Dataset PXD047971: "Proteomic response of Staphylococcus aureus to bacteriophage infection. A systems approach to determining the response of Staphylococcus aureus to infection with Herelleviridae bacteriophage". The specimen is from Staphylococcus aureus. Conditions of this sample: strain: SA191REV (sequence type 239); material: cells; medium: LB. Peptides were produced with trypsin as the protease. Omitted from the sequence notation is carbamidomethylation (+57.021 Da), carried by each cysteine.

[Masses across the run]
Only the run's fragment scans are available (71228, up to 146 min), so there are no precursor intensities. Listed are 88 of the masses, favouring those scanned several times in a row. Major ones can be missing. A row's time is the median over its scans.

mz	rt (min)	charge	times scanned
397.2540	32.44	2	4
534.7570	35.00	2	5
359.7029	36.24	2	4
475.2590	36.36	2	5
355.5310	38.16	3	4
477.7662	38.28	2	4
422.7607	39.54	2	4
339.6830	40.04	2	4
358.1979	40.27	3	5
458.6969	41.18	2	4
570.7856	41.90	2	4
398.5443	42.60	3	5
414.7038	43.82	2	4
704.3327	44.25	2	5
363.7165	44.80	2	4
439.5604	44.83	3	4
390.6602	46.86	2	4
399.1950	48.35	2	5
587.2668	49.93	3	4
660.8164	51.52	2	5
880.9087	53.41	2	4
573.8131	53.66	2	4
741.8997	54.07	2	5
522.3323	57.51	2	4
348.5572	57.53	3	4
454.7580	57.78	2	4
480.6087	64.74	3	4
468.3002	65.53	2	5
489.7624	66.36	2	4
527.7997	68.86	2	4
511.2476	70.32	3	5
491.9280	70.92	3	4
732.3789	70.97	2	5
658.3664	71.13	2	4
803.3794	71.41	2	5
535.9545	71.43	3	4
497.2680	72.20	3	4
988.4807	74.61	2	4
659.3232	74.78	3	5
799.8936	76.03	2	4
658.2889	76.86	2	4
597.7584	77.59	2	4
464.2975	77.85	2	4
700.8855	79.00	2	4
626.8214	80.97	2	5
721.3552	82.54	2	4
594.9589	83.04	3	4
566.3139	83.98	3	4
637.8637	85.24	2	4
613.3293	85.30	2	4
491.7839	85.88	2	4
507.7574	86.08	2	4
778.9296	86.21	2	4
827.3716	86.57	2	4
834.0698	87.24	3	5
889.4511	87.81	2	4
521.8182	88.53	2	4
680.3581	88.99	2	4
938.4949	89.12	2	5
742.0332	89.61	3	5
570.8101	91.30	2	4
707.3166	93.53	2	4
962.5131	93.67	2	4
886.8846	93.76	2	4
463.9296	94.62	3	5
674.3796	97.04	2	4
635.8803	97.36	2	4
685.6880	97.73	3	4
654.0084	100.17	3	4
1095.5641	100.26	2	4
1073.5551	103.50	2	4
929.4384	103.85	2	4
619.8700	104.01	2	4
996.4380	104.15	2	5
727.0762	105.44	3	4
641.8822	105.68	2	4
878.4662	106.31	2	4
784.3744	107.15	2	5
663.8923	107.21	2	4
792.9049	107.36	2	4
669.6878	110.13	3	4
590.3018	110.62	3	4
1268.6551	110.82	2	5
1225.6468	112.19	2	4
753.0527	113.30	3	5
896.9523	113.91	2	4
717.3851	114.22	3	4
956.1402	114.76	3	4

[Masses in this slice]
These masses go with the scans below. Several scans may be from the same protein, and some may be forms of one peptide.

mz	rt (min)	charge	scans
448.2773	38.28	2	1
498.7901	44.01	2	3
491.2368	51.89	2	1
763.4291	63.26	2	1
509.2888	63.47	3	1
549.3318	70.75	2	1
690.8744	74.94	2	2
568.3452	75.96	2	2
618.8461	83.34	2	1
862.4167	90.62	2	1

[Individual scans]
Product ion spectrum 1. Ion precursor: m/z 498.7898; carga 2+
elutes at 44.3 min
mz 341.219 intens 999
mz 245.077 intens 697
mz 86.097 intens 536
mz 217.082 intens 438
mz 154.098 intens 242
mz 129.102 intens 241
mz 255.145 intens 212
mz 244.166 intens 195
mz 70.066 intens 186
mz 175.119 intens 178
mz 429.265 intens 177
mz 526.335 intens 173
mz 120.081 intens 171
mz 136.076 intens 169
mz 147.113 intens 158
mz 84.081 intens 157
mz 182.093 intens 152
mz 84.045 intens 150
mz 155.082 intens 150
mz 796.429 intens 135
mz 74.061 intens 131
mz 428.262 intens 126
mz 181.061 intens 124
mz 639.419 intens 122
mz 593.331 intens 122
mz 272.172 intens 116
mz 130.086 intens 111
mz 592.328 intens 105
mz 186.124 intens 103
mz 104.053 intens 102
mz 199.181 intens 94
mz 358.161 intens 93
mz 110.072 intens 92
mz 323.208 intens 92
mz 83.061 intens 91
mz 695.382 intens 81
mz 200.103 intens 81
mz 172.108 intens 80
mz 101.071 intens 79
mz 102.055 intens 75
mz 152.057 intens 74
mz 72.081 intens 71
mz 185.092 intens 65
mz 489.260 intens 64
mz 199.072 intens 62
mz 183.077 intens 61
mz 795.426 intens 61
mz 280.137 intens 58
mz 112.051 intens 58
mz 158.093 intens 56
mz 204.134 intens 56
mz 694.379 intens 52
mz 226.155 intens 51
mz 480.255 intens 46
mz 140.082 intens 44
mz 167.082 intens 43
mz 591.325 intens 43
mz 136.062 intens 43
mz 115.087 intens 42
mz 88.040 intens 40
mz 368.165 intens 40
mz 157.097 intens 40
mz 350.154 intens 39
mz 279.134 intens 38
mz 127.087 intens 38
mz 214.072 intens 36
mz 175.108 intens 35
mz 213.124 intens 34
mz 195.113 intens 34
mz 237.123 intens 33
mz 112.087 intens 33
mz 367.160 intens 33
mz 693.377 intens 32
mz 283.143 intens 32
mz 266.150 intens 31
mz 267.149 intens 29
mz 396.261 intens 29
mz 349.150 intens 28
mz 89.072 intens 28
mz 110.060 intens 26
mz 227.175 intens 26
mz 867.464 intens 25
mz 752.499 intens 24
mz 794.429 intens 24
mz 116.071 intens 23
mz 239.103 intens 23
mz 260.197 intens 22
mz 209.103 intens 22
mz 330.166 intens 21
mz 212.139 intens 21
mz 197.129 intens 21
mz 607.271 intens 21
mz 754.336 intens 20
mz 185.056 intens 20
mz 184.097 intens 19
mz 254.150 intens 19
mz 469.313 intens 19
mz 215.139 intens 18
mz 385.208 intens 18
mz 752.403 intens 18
Likeliest peptide: DELIGKPPK (confident, 99%)
Source protein: HPr kinase/phosphorylase (hprK, P60700)
Fragment annotation:
147.11  y1
244.17  y2
341.22  y3
469.31  y4
526.34  y5
639.42  y6
752.50  y7
245.08  b2
358.16  b3
129.10  y1-H2O
130.09  y1-NH3
226.16  y2-H2O
323.21  y3-H2O
88.04  a1
217.08  a2
330.17  a3
396.26  int. IGKP
70.07  imm P
84.05  imm E-H2O
84.08  imm K-NH3
86.10  imm L/I
102.06  imm E

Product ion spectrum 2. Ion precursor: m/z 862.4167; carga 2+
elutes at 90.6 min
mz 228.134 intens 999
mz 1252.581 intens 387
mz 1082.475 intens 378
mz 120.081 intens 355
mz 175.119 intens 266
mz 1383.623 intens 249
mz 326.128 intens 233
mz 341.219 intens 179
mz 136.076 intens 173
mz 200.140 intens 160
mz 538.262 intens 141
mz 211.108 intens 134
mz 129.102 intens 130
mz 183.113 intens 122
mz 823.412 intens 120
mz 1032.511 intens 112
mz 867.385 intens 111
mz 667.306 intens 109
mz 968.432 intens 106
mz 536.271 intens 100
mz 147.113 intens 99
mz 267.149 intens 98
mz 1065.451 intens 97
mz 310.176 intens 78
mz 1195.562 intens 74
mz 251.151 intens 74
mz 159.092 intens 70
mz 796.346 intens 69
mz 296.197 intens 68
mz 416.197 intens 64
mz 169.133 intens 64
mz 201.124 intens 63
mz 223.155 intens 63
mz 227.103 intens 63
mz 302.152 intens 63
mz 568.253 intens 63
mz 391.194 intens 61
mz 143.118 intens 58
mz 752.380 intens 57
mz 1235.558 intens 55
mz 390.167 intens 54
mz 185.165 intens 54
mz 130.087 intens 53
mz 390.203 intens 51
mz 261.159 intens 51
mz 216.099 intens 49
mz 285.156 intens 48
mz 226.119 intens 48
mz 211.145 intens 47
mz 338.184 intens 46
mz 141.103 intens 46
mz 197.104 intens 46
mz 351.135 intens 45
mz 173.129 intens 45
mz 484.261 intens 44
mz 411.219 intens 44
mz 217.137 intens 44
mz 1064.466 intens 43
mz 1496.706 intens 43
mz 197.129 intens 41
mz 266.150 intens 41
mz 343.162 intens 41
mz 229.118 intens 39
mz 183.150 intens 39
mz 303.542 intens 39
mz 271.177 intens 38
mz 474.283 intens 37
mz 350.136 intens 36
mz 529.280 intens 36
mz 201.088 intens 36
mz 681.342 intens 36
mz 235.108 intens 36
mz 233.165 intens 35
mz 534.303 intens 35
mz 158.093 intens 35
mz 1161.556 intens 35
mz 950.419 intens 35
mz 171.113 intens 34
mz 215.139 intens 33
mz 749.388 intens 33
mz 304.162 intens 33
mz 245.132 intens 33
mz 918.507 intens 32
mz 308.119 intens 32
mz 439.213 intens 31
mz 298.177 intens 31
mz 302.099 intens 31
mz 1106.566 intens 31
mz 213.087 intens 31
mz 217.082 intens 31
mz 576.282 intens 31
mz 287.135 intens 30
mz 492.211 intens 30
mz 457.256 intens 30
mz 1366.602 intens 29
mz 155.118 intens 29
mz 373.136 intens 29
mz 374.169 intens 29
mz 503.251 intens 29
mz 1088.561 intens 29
Likeliest peptide: LNIMGINTAEEFSER (confident, 99%)
Source protein: HPr kinase/phosphorylase (hprK, P60700)
Fragment annotation:
175.12  y1
304.16  y2
391.19  y3
538.26  y4
667.31  y5
796.35  y6
867.39  y7
968.43  y8
1082.48  y9
1195.56  y10
1252.58  y11
1383.62  y12
1496.71  y13
228.13  b2
341.22  b3
529.28  b5
158.09  y1-NH3
287.14  y2-NH3
374.17  y3-NH3
950.42  y8-H2O
1064.47  y9-H2O
1065.45  y9-NH3
1235.56  y11-NH3
1366.60  y12-NH3
211.11  b2-NH3
200.14  a2
143.12  int. GI-CO
171.11  int. GI
201.09  int. AE
216.10  int. NT
217.08  int. SE
217.14  int. IM-CO
235.11  int. FS
245.13  int. IM
285.16  int. GIN
302.15  int. IMG
416.20  int. NIMG
120.08  imm F

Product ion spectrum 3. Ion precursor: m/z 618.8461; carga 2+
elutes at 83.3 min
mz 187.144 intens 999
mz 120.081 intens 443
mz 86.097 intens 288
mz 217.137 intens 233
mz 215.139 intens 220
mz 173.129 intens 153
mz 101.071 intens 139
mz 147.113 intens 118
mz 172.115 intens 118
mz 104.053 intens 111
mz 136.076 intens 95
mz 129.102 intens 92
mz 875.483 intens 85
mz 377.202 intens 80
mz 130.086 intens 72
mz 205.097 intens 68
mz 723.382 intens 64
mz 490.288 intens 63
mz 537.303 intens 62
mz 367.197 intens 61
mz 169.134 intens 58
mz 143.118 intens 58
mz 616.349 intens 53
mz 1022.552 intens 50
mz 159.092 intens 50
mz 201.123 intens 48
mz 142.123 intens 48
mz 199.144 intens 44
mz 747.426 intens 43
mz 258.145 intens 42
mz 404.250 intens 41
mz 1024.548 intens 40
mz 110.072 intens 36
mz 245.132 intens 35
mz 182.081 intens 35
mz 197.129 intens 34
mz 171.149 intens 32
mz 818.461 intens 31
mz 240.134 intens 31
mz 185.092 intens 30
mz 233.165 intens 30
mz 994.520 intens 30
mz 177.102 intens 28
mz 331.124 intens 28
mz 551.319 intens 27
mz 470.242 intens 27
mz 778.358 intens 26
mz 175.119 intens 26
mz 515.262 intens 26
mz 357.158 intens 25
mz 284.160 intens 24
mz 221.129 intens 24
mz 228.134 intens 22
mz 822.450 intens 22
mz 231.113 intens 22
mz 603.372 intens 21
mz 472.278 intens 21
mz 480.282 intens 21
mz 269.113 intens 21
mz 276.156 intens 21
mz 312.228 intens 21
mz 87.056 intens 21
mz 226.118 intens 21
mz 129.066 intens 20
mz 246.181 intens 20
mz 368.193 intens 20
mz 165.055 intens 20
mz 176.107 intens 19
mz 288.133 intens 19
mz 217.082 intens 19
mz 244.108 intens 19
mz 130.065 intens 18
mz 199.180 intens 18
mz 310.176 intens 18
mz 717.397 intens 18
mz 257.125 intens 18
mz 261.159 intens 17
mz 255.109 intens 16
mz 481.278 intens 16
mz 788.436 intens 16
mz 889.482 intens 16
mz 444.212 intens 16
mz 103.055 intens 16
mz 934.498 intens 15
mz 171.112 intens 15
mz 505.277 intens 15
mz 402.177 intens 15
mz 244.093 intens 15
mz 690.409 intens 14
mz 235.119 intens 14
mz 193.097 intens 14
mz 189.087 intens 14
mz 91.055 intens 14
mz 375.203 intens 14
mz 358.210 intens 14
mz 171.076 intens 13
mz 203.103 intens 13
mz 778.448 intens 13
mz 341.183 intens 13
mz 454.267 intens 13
Likeliest peptide: TLFGAGSILTEK (confident, 99%)
Source protein: HPr kinase/phosphorylase (hprK, P60700)
Fragment annotation:
147.11  y1
276.16  y2
377.20  y3
490.29  y4
603.37  y5
690.41  y6
747.43  y7
818.46  y8
875.48  y9
1022.55  y10
215.14  b2
129.10  y1-H2O
130.09  y1-NH3
258.15  y2-H2O
472.28  y4-H2O
197.13  b2-H2O
187.14  a2
101.07  int. GA-CO
129.07  int. GA
173.13  int. SI-CO
177.10  int. FG-CO
201.12  int. SI
205.10  int. FG
233.17  int. LF-CO
261.16  int. LF
86.10  imm L/I
120.08  imm F

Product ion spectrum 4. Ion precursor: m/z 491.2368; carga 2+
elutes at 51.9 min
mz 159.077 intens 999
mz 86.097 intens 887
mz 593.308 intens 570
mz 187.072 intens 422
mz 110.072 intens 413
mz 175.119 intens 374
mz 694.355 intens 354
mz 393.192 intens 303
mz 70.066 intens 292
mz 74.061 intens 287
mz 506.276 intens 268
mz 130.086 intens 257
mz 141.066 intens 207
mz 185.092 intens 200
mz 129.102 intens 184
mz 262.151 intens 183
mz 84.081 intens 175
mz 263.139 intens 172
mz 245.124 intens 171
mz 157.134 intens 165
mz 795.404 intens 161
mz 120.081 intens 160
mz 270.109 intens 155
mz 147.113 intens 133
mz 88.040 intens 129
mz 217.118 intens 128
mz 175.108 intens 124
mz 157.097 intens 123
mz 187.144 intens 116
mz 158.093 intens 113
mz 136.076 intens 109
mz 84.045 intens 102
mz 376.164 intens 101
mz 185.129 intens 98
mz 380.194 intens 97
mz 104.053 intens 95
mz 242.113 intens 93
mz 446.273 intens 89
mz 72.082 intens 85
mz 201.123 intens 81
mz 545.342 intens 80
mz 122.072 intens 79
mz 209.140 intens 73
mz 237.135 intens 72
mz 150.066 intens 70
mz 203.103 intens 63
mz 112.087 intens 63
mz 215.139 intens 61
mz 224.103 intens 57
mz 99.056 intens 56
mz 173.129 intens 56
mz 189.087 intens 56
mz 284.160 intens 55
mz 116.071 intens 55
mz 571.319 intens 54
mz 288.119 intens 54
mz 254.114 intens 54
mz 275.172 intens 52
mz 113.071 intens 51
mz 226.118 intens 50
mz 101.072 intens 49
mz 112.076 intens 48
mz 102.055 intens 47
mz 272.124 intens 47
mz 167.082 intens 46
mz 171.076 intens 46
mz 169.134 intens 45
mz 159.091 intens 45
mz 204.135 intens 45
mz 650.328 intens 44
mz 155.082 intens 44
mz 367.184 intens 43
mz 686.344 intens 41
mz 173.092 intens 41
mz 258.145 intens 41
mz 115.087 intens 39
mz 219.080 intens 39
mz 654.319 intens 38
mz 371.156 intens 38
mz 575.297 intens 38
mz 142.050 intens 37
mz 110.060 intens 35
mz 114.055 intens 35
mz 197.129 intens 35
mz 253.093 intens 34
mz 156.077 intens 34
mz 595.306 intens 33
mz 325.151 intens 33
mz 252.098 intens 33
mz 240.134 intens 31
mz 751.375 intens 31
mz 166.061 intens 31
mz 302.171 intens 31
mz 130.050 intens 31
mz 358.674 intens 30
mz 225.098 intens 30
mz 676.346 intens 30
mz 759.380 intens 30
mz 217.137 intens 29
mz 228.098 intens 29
Likeliest peptide: DATTSLMSR (confident, 99%)
Source protein: HPr kinase/phosphorylase (hprK, P60700)
Fragment annotation:
175.12  y1
262.15  y2
393.19  y3
506.28  y4
593.31  y5
694.36  y6
795.40  y7
187.07  b2
288.12  b3
158.09  y1-NH3
245.12  y2-NH3
376.16  y3-NH3
575.30  y5-H2O
676.35  y6-H2O
270.11  b3-H2O
371.16  b4-H2O
88.04  a1
159.08  a2
155.08  int. AT-H2O
171.08  int. TS-H2O
173.09  int. AT
173.13  int. SL-CO
175.11  int. TT-CO
185.09  int. TT-H2O
189.09  int. TS
201.12  int. SL
203.10  int. TT
219.08  int. MS
284.16  int. TSL-H2O
302.17  int. TSL
74.06  imm T
86.10  imm L/I
104.05  imm M
112.09  imm R-NH3

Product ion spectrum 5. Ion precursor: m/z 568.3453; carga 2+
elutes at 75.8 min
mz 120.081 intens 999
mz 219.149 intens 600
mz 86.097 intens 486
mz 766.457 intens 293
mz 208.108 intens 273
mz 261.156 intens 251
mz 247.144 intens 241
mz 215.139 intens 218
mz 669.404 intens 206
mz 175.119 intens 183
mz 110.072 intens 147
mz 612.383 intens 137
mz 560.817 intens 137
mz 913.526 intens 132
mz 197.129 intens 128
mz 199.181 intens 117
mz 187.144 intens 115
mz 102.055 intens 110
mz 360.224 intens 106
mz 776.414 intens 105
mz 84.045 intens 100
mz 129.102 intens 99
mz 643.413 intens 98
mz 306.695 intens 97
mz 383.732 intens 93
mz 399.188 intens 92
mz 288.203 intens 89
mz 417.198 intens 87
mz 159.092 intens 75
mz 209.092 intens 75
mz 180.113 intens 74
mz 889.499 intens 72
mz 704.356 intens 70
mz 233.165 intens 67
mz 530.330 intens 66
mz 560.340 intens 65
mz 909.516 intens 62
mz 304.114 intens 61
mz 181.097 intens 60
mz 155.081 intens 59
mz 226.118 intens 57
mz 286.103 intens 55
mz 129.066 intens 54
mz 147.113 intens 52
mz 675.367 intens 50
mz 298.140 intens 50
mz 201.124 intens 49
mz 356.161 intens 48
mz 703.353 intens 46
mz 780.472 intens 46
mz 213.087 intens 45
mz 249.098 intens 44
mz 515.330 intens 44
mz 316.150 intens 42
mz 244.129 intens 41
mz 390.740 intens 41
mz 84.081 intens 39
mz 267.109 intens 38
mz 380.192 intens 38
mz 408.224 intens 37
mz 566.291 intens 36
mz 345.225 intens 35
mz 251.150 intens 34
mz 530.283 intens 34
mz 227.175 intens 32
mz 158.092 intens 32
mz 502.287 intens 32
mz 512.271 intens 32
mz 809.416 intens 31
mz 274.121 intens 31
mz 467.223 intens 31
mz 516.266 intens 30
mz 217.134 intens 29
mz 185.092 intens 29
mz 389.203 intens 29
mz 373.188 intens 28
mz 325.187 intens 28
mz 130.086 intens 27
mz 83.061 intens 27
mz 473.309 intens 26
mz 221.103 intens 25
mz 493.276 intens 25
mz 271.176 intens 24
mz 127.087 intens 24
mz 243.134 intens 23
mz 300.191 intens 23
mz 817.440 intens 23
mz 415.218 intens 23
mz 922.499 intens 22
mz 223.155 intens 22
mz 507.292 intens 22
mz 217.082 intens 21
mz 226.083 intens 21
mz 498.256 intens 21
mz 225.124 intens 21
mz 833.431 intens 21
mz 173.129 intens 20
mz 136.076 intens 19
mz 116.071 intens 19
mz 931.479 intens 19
Likeliest peptide: LIEHLLEIR (confident, 99%)
Source protein: HPr kinase/phosphorylase (hprK, P60700)
Fragment annotation:
175.12  y1
288.20  y2
530.33  y4
643.41  y5
780.47  y6
390.74  y6^2
909.52  y7
227.18  b2
493.28  b4
247.14  b4^2
360.22  b6^2
158.09  y1-NH3
271.18  y2-NH3
199.18  a2
380.19  int. IEH
84.05  imm E-H2O
86.10  imm L/I
102.06  imm E
110.07  imm H

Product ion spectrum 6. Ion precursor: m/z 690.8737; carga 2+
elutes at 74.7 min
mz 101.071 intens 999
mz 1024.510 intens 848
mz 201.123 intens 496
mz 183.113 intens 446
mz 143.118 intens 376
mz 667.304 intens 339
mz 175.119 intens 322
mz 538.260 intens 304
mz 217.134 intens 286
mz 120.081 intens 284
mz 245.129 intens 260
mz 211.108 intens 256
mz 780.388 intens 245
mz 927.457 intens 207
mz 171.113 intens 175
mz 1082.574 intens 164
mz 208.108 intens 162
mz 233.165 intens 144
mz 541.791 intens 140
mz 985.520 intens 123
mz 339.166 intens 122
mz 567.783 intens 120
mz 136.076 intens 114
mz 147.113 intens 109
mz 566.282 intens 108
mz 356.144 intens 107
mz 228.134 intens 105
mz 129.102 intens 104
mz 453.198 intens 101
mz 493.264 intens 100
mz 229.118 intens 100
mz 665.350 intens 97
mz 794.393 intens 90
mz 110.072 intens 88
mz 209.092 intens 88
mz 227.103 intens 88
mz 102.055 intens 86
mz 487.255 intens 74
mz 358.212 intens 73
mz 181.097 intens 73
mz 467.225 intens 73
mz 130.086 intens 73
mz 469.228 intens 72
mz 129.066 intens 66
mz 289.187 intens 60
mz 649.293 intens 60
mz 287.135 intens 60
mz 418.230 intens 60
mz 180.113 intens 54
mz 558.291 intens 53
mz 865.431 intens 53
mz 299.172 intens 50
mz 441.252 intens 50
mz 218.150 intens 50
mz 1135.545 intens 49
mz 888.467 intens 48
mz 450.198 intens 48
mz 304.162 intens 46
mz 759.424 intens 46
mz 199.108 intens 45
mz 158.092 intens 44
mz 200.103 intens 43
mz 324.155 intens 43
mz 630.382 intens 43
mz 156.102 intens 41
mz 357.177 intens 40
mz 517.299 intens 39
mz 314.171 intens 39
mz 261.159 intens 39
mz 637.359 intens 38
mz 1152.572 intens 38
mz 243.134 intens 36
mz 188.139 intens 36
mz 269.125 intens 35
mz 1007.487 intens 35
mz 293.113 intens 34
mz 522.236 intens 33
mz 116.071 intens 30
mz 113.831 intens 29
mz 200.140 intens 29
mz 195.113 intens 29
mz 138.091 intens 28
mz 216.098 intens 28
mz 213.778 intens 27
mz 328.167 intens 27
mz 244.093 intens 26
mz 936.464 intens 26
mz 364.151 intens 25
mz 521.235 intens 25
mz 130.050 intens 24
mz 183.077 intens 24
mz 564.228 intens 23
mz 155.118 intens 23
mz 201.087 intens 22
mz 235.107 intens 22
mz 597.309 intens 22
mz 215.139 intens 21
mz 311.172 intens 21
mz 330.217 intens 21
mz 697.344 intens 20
Likeliest peptide: GLQPPEELVEAAK (confident, 99%)
Source protein: HPr kinase/phosphorylase (hprK, P60700)
Fragment annotation:
147.11  y1
218.15  y2
289.19  y3
418.23  y4
517.30  y5
630.38  y6
759.42  y7
888.47  y8
985.52  y9
493.26  y9^2
1082.57  y10
541.79  y10^2
171.11  b2
299.17  b3
129.10  y1-H2O
130.09  y1-NH3
200.14  y2-H2O
201.12  y2-NH3
597.31  y11-NH3^2
143.12  a2
324.16  int. PPE
356.14  int. PEE
453.20  int. PPEE
469.23  int. PEEL
566.28  int. PPEEL
665.35  int. PPEELV
697.34  int. PEELVE
101.07  imm Q
102.06  imm E
Further peaks fit a co-eluting peptide: EVQPFIEAYER (2+, m/z 690.84): y1 175.12, b2 229.12, y2 304.16, b3 357.18, y3 467.23, y4 538.26, y5 667.30, y6 780.39, y7 927.46, y8 1024.51, y9 1152.57

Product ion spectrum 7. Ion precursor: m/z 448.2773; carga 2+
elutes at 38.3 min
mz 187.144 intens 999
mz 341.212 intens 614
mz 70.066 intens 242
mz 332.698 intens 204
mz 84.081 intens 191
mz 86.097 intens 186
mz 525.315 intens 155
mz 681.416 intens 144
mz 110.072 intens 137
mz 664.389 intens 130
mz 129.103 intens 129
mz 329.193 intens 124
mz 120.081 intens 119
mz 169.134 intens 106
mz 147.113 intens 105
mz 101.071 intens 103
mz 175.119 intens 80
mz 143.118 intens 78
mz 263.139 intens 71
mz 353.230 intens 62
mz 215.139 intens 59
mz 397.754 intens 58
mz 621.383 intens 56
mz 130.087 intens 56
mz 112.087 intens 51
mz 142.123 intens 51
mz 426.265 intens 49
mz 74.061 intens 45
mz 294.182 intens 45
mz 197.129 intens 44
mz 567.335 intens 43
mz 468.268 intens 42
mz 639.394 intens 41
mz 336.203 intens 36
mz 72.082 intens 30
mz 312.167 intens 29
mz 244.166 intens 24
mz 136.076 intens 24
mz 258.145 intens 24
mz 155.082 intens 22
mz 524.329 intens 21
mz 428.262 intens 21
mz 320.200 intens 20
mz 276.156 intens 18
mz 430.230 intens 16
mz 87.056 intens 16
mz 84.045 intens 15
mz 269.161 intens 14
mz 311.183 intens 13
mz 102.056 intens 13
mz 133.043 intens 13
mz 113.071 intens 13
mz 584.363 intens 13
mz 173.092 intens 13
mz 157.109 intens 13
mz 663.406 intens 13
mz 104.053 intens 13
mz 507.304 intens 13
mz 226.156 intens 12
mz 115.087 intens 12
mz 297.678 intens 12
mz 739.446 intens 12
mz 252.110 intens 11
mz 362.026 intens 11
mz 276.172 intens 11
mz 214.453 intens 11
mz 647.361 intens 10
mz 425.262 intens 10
Likeliest peptide: TIPVRPGR (confident, 99%)
Source protein: HPr kinase/phosphorylase (hprK, P60700)
Fragment annotation:
175.12  y1
329.19  y3
584.36  y5
681.42  y6
341.21  y6^2
397.75  y7^2
215.14  b2
157.11  y1-H2O
311.18  y3-H2O
312.17  y3-NH3
468.27  y4-NH3
567.34  y5-NH3
664.39  y6-NH3
332.70  y6-NH3^2
197.13  b2-H2O
294.18  b3-H2O
74.06  a1
187.14  a2
155.08  int. PG
353.23  int. PVR
507.30  int. PVRPG
70.07  imm P
72.08  imm V
86.10  imm L/I
112.09  imm R-NH3

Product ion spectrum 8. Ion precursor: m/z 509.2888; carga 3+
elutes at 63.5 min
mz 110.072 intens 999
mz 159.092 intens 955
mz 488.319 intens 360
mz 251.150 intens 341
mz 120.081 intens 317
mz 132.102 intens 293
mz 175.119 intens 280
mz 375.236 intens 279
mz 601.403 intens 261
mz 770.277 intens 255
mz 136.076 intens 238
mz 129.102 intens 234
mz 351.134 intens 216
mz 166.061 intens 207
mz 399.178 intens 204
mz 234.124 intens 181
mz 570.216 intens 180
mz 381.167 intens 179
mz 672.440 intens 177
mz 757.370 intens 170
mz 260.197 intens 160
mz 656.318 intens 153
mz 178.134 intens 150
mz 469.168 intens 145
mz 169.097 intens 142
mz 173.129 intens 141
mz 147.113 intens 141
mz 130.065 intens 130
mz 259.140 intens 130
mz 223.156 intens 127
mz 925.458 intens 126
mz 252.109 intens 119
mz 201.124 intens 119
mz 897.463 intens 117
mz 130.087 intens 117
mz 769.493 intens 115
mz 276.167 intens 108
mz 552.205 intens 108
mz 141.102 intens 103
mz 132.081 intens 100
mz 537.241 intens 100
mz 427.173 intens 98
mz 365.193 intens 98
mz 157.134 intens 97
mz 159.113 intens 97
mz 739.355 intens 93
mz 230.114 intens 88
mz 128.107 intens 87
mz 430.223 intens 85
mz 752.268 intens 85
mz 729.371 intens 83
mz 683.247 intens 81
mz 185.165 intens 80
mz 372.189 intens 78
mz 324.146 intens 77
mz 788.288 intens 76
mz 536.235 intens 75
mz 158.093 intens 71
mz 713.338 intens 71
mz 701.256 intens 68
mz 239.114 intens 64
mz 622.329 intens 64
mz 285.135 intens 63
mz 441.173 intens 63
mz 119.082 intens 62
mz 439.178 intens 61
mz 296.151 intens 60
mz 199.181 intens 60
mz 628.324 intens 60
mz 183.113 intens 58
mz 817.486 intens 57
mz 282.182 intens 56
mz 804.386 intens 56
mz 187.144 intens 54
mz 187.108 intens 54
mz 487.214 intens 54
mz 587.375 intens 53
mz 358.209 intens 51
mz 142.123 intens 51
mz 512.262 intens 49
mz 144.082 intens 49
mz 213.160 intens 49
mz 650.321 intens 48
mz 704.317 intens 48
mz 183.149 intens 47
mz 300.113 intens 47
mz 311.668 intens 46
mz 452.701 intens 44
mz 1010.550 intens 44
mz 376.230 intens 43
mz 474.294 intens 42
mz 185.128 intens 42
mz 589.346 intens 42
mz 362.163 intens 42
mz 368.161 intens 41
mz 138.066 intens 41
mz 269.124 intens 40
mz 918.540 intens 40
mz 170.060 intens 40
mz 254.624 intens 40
Likeliest peptide: LCRPETPAIIVTR (confident, 99%)
Source protein: HPr kinase/phosphorylase (hprK, P60700)
Fragment annotation:
175.12  y1
276.17  y2
375.24  y3
488.32  y4
601.40  y5
672.44  y6
769.49  y7
430.22  b3
656.32  b5
757.37  b6
925.46  b8
158.09  y1-NH3
259.14  y2-NH3
358.21  y3-NH3
739.36  b6-H2O
628.32  a5
729.37  a6
897.46  a8

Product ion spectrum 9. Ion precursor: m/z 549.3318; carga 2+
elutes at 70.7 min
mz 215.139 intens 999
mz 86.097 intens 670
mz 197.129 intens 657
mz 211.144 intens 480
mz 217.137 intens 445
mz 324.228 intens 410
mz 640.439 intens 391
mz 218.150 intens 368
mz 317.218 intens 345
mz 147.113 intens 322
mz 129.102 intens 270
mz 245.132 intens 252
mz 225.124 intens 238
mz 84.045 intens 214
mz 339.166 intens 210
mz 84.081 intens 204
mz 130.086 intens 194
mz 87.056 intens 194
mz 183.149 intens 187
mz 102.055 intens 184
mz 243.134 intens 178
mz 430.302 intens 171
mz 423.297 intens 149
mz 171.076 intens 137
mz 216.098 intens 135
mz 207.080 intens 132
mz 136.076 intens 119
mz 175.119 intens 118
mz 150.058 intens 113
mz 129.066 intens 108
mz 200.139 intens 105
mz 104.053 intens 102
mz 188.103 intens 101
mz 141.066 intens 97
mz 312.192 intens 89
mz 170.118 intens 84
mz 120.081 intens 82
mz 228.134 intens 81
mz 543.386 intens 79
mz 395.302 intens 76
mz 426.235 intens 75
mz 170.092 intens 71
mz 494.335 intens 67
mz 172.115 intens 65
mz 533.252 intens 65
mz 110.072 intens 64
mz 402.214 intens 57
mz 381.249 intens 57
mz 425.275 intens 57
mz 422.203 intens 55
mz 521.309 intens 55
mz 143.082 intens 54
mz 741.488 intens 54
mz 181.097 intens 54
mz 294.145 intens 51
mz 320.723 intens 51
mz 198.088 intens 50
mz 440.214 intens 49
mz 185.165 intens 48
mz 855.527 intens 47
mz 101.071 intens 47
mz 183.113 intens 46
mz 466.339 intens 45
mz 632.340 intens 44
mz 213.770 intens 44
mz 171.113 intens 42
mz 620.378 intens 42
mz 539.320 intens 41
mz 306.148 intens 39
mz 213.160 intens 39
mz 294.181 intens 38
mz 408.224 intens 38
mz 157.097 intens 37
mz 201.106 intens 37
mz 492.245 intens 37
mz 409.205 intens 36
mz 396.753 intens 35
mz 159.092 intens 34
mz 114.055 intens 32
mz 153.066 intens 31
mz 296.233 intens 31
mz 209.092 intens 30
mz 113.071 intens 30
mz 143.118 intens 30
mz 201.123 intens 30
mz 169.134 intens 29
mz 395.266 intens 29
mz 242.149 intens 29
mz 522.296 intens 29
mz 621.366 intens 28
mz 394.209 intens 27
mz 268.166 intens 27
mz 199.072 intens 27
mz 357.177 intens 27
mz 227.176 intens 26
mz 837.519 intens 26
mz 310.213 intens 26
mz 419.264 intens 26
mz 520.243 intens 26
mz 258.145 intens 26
Likeliest peptide: ELNTPLIVAK (confident, 99%)
Source protein: HPr kinase/phosphorylase (hprK, P60700)
Fragment annotation:
147.11  y1
218.15  y2
317.22  y3
430.30  y4
543.39  y5
640.44  y6
320.72  y6^2
741.49  y7
855.53  y8
243.13  b2
357.18  b3
129.10  y1-H2O
130.09  y1-NH3
200.14  y2-H2O
201.12  y2-NH3
837.52  y8-H2O
419.26  y8-H2O^2
225.12  b2-H2O
339.17  b3-H2O
440.21  b4-H2O
102.06  a1
215.14  a2
294.18  int. TPL-H2O
312.19  int. TPL
324.23  int. PLI
423.30  int. PLIV
425.28  int. TPLI
426.24  int. LNTP
494.34  int. PLIVA
84.05  imm E-H2O
84.08  imm K-NH3
86.10  imm L/I
87.06  imm N

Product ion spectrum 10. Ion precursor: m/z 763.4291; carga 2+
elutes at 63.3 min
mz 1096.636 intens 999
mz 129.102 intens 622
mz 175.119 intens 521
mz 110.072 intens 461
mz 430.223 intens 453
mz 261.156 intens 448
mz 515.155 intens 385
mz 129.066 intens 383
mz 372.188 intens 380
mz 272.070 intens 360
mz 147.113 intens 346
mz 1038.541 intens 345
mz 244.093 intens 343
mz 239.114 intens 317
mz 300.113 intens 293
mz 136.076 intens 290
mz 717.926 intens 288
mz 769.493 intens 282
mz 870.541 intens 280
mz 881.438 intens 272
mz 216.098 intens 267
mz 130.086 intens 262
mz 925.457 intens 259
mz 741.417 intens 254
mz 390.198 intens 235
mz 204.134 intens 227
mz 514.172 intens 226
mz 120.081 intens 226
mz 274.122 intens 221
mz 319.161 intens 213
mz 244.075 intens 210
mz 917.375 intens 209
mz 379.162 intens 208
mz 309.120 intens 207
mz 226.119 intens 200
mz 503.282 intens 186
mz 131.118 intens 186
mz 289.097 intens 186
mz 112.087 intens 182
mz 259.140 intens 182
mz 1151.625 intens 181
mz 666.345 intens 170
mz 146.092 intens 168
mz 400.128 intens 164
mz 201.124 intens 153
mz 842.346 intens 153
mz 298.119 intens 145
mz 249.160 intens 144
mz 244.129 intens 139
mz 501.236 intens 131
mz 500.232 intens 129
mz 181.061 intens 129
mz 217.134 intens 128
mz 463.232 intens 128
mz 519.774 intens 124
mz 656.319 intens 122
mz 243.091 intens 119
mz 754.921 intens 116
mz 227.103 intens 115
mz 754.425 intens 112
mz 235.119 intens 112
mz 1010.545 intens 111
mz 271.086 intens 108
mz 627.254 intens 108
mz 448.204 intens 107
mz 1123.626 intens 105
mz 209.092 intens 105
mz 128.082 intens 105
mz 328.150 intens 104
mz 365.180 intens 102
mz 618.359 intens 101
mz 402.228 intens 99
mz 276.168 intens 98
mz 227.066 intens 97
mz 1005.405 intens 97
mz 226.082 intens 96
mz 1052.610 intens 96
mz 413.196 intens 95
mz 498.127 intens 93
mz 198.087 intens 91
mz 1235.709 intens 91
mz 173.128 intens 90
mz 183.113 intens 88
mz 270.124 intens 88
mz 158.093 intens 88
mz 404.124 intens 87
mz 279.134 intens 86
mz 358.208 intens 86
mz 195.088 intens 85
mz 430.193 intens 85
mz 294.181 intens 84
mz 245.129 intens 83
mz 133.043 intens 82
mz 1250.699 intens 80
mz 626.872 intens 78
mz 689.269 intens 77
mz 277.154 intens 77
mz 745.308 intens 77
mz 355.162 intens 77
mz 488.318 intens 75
Same neutral mass as scan 8, in a different charge state and at about the same time. The peaks in common include that scan's b3, b5, b8, y1, y2, y4 and y7.
Likeliest peptide: LCRPETPAIIVTR (confident, 99%)
Source protein: HPr kinase/phosphorylase (hprK, P60700)
Fragment annotation:
175.12  y1
276.17  y2
488.32  y4
769.49  y7
870.54  y8
1096.64  y10
626.87  y11^2
274.12  b2
430.22  b3
656.32  b5
925.46  b8
463.23  b8^2
1038.54  b9
519.77  b9^2
1151.63  b10
1250.70  b11
158.09  y1-NH3
259.14  y2-NH3
358.21  y3-NH3
1235.71  y11-NH3
618.36  y11-NH3^2
413.20  b3-NH3
402.23  a3
1010.55  a9
1123.63  a10
754.43  precursor-H2O^2
754.92  precursor-NH3^2
328.15  int. PET
112.09  imm R-NH3
133.04  imm C(cam)

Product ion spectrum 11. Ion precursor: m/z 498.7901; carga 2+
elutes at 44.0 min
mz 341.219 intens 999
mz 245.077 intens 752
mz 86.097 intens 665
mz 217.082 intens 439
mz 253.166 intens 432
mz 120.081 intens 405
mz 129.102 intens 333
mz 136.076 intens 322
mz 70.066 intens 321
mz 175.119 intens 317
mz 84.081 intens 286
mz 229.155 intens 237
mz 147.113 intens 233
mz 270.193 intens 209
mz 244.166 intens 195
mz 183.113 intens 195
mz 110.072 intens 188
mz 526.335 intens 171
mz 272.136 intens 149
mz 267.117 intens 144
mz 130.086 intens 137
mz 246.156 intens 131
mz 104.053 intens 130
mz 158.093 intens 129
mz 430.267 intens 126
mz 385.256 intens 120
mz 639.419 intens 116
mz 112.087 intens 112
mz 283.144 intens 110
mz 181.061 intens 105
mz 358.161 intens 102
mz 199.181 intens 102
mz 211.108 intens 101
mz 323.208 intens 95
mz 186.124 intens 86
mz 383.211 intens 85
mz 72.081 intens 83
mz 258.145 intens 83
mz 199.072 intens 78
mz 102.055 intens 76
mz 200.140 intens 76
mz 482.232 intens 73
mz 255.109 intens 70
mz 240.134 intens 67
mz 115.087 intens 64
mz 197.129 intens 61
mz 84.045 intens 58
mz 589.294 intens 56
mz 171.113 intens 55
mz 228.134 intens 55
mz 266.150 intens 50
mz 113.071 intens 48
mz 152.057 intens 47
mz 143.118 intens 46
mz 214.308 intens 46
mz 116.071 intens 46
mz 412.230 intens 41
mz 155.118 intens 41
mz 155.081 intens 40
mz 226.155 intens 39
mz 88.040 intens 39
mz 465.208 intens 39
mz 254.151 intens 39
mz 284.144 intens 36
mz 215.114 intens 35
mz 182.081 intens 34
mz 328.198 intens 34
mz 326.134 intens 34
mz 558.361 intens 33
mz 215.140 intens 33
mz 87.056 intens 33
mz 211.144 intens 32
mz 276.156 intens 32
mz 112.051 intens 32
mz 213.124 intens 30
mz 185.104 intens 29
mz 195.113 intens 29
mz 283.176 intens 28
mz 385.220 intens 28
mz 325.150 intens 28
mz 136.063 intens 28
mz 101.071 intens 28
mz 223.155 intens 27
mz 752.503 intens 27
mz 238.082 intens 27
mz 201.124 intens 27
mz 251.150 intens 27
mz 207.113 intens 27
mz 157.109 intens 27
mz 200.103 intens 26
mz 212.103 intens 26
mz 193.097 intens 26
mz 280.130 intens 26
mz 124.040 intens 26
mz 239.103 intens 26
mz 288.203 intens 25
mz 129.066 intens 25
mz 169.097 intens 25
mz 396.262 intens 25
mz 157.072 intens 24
Same precursor as scan 1 and at about the same time. Shared peaks include that scan's b2, b3, y1, y2, y3, y5, y6 and y7.
Likeliest peptide: DELIGKPPK (confident, 99%)
Source protein: HPr kinase/phosphorylase (hprK, P60700)
Fragment annotation:
147.11  y1
244.17  y2
341.22  y3
526.34  y5
639.42  y6
752.50  y7
245.08  b2
358.16  b3
129.10  y1-H2O
130.09  y1-NH3
226.16  y2-H2O
323.21  y3-H2O
88.04  a1
217.08  a2
283.18  int. GKP
396.26  int. IGKP
70.07  imm P
84.05  imm E-H2O
84.08  imm K-NH3
86.10  imm L/I
102.06  imm E

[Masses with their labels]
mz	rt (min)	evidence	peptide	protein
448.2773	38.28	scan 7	TIPVRPGR	hprK
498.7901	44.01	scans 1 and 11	DELIGKPPK	hprK
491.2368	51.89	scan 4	DATTSLMSR	hprK
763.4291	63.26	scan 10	LCRPETPAIIVTR	hprK
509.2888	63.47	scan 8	LCRPETPAIIVTR	hprK
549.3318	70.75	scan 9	ELNTPLIVAK	hprK
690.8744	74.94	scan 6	GLQPPEELVEAAK	hprK
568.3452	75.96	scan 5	LIEHLLEIR	hprK
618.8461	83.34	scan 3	TLFGAGSILTEK	hprK
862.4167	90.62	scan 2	LNIMGINTAEEFSER	hprK

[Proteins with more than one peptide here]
- Scans 1, 2, 3, 4, 5, 6, 7, 8, 9, 10 and 11: 9 peptides of HPr kinase/phosphorylase (hprK, P60700). These scans cover residues 76-120, 185-202, 211-222, 260-267 and 282-296 of its 310 residues.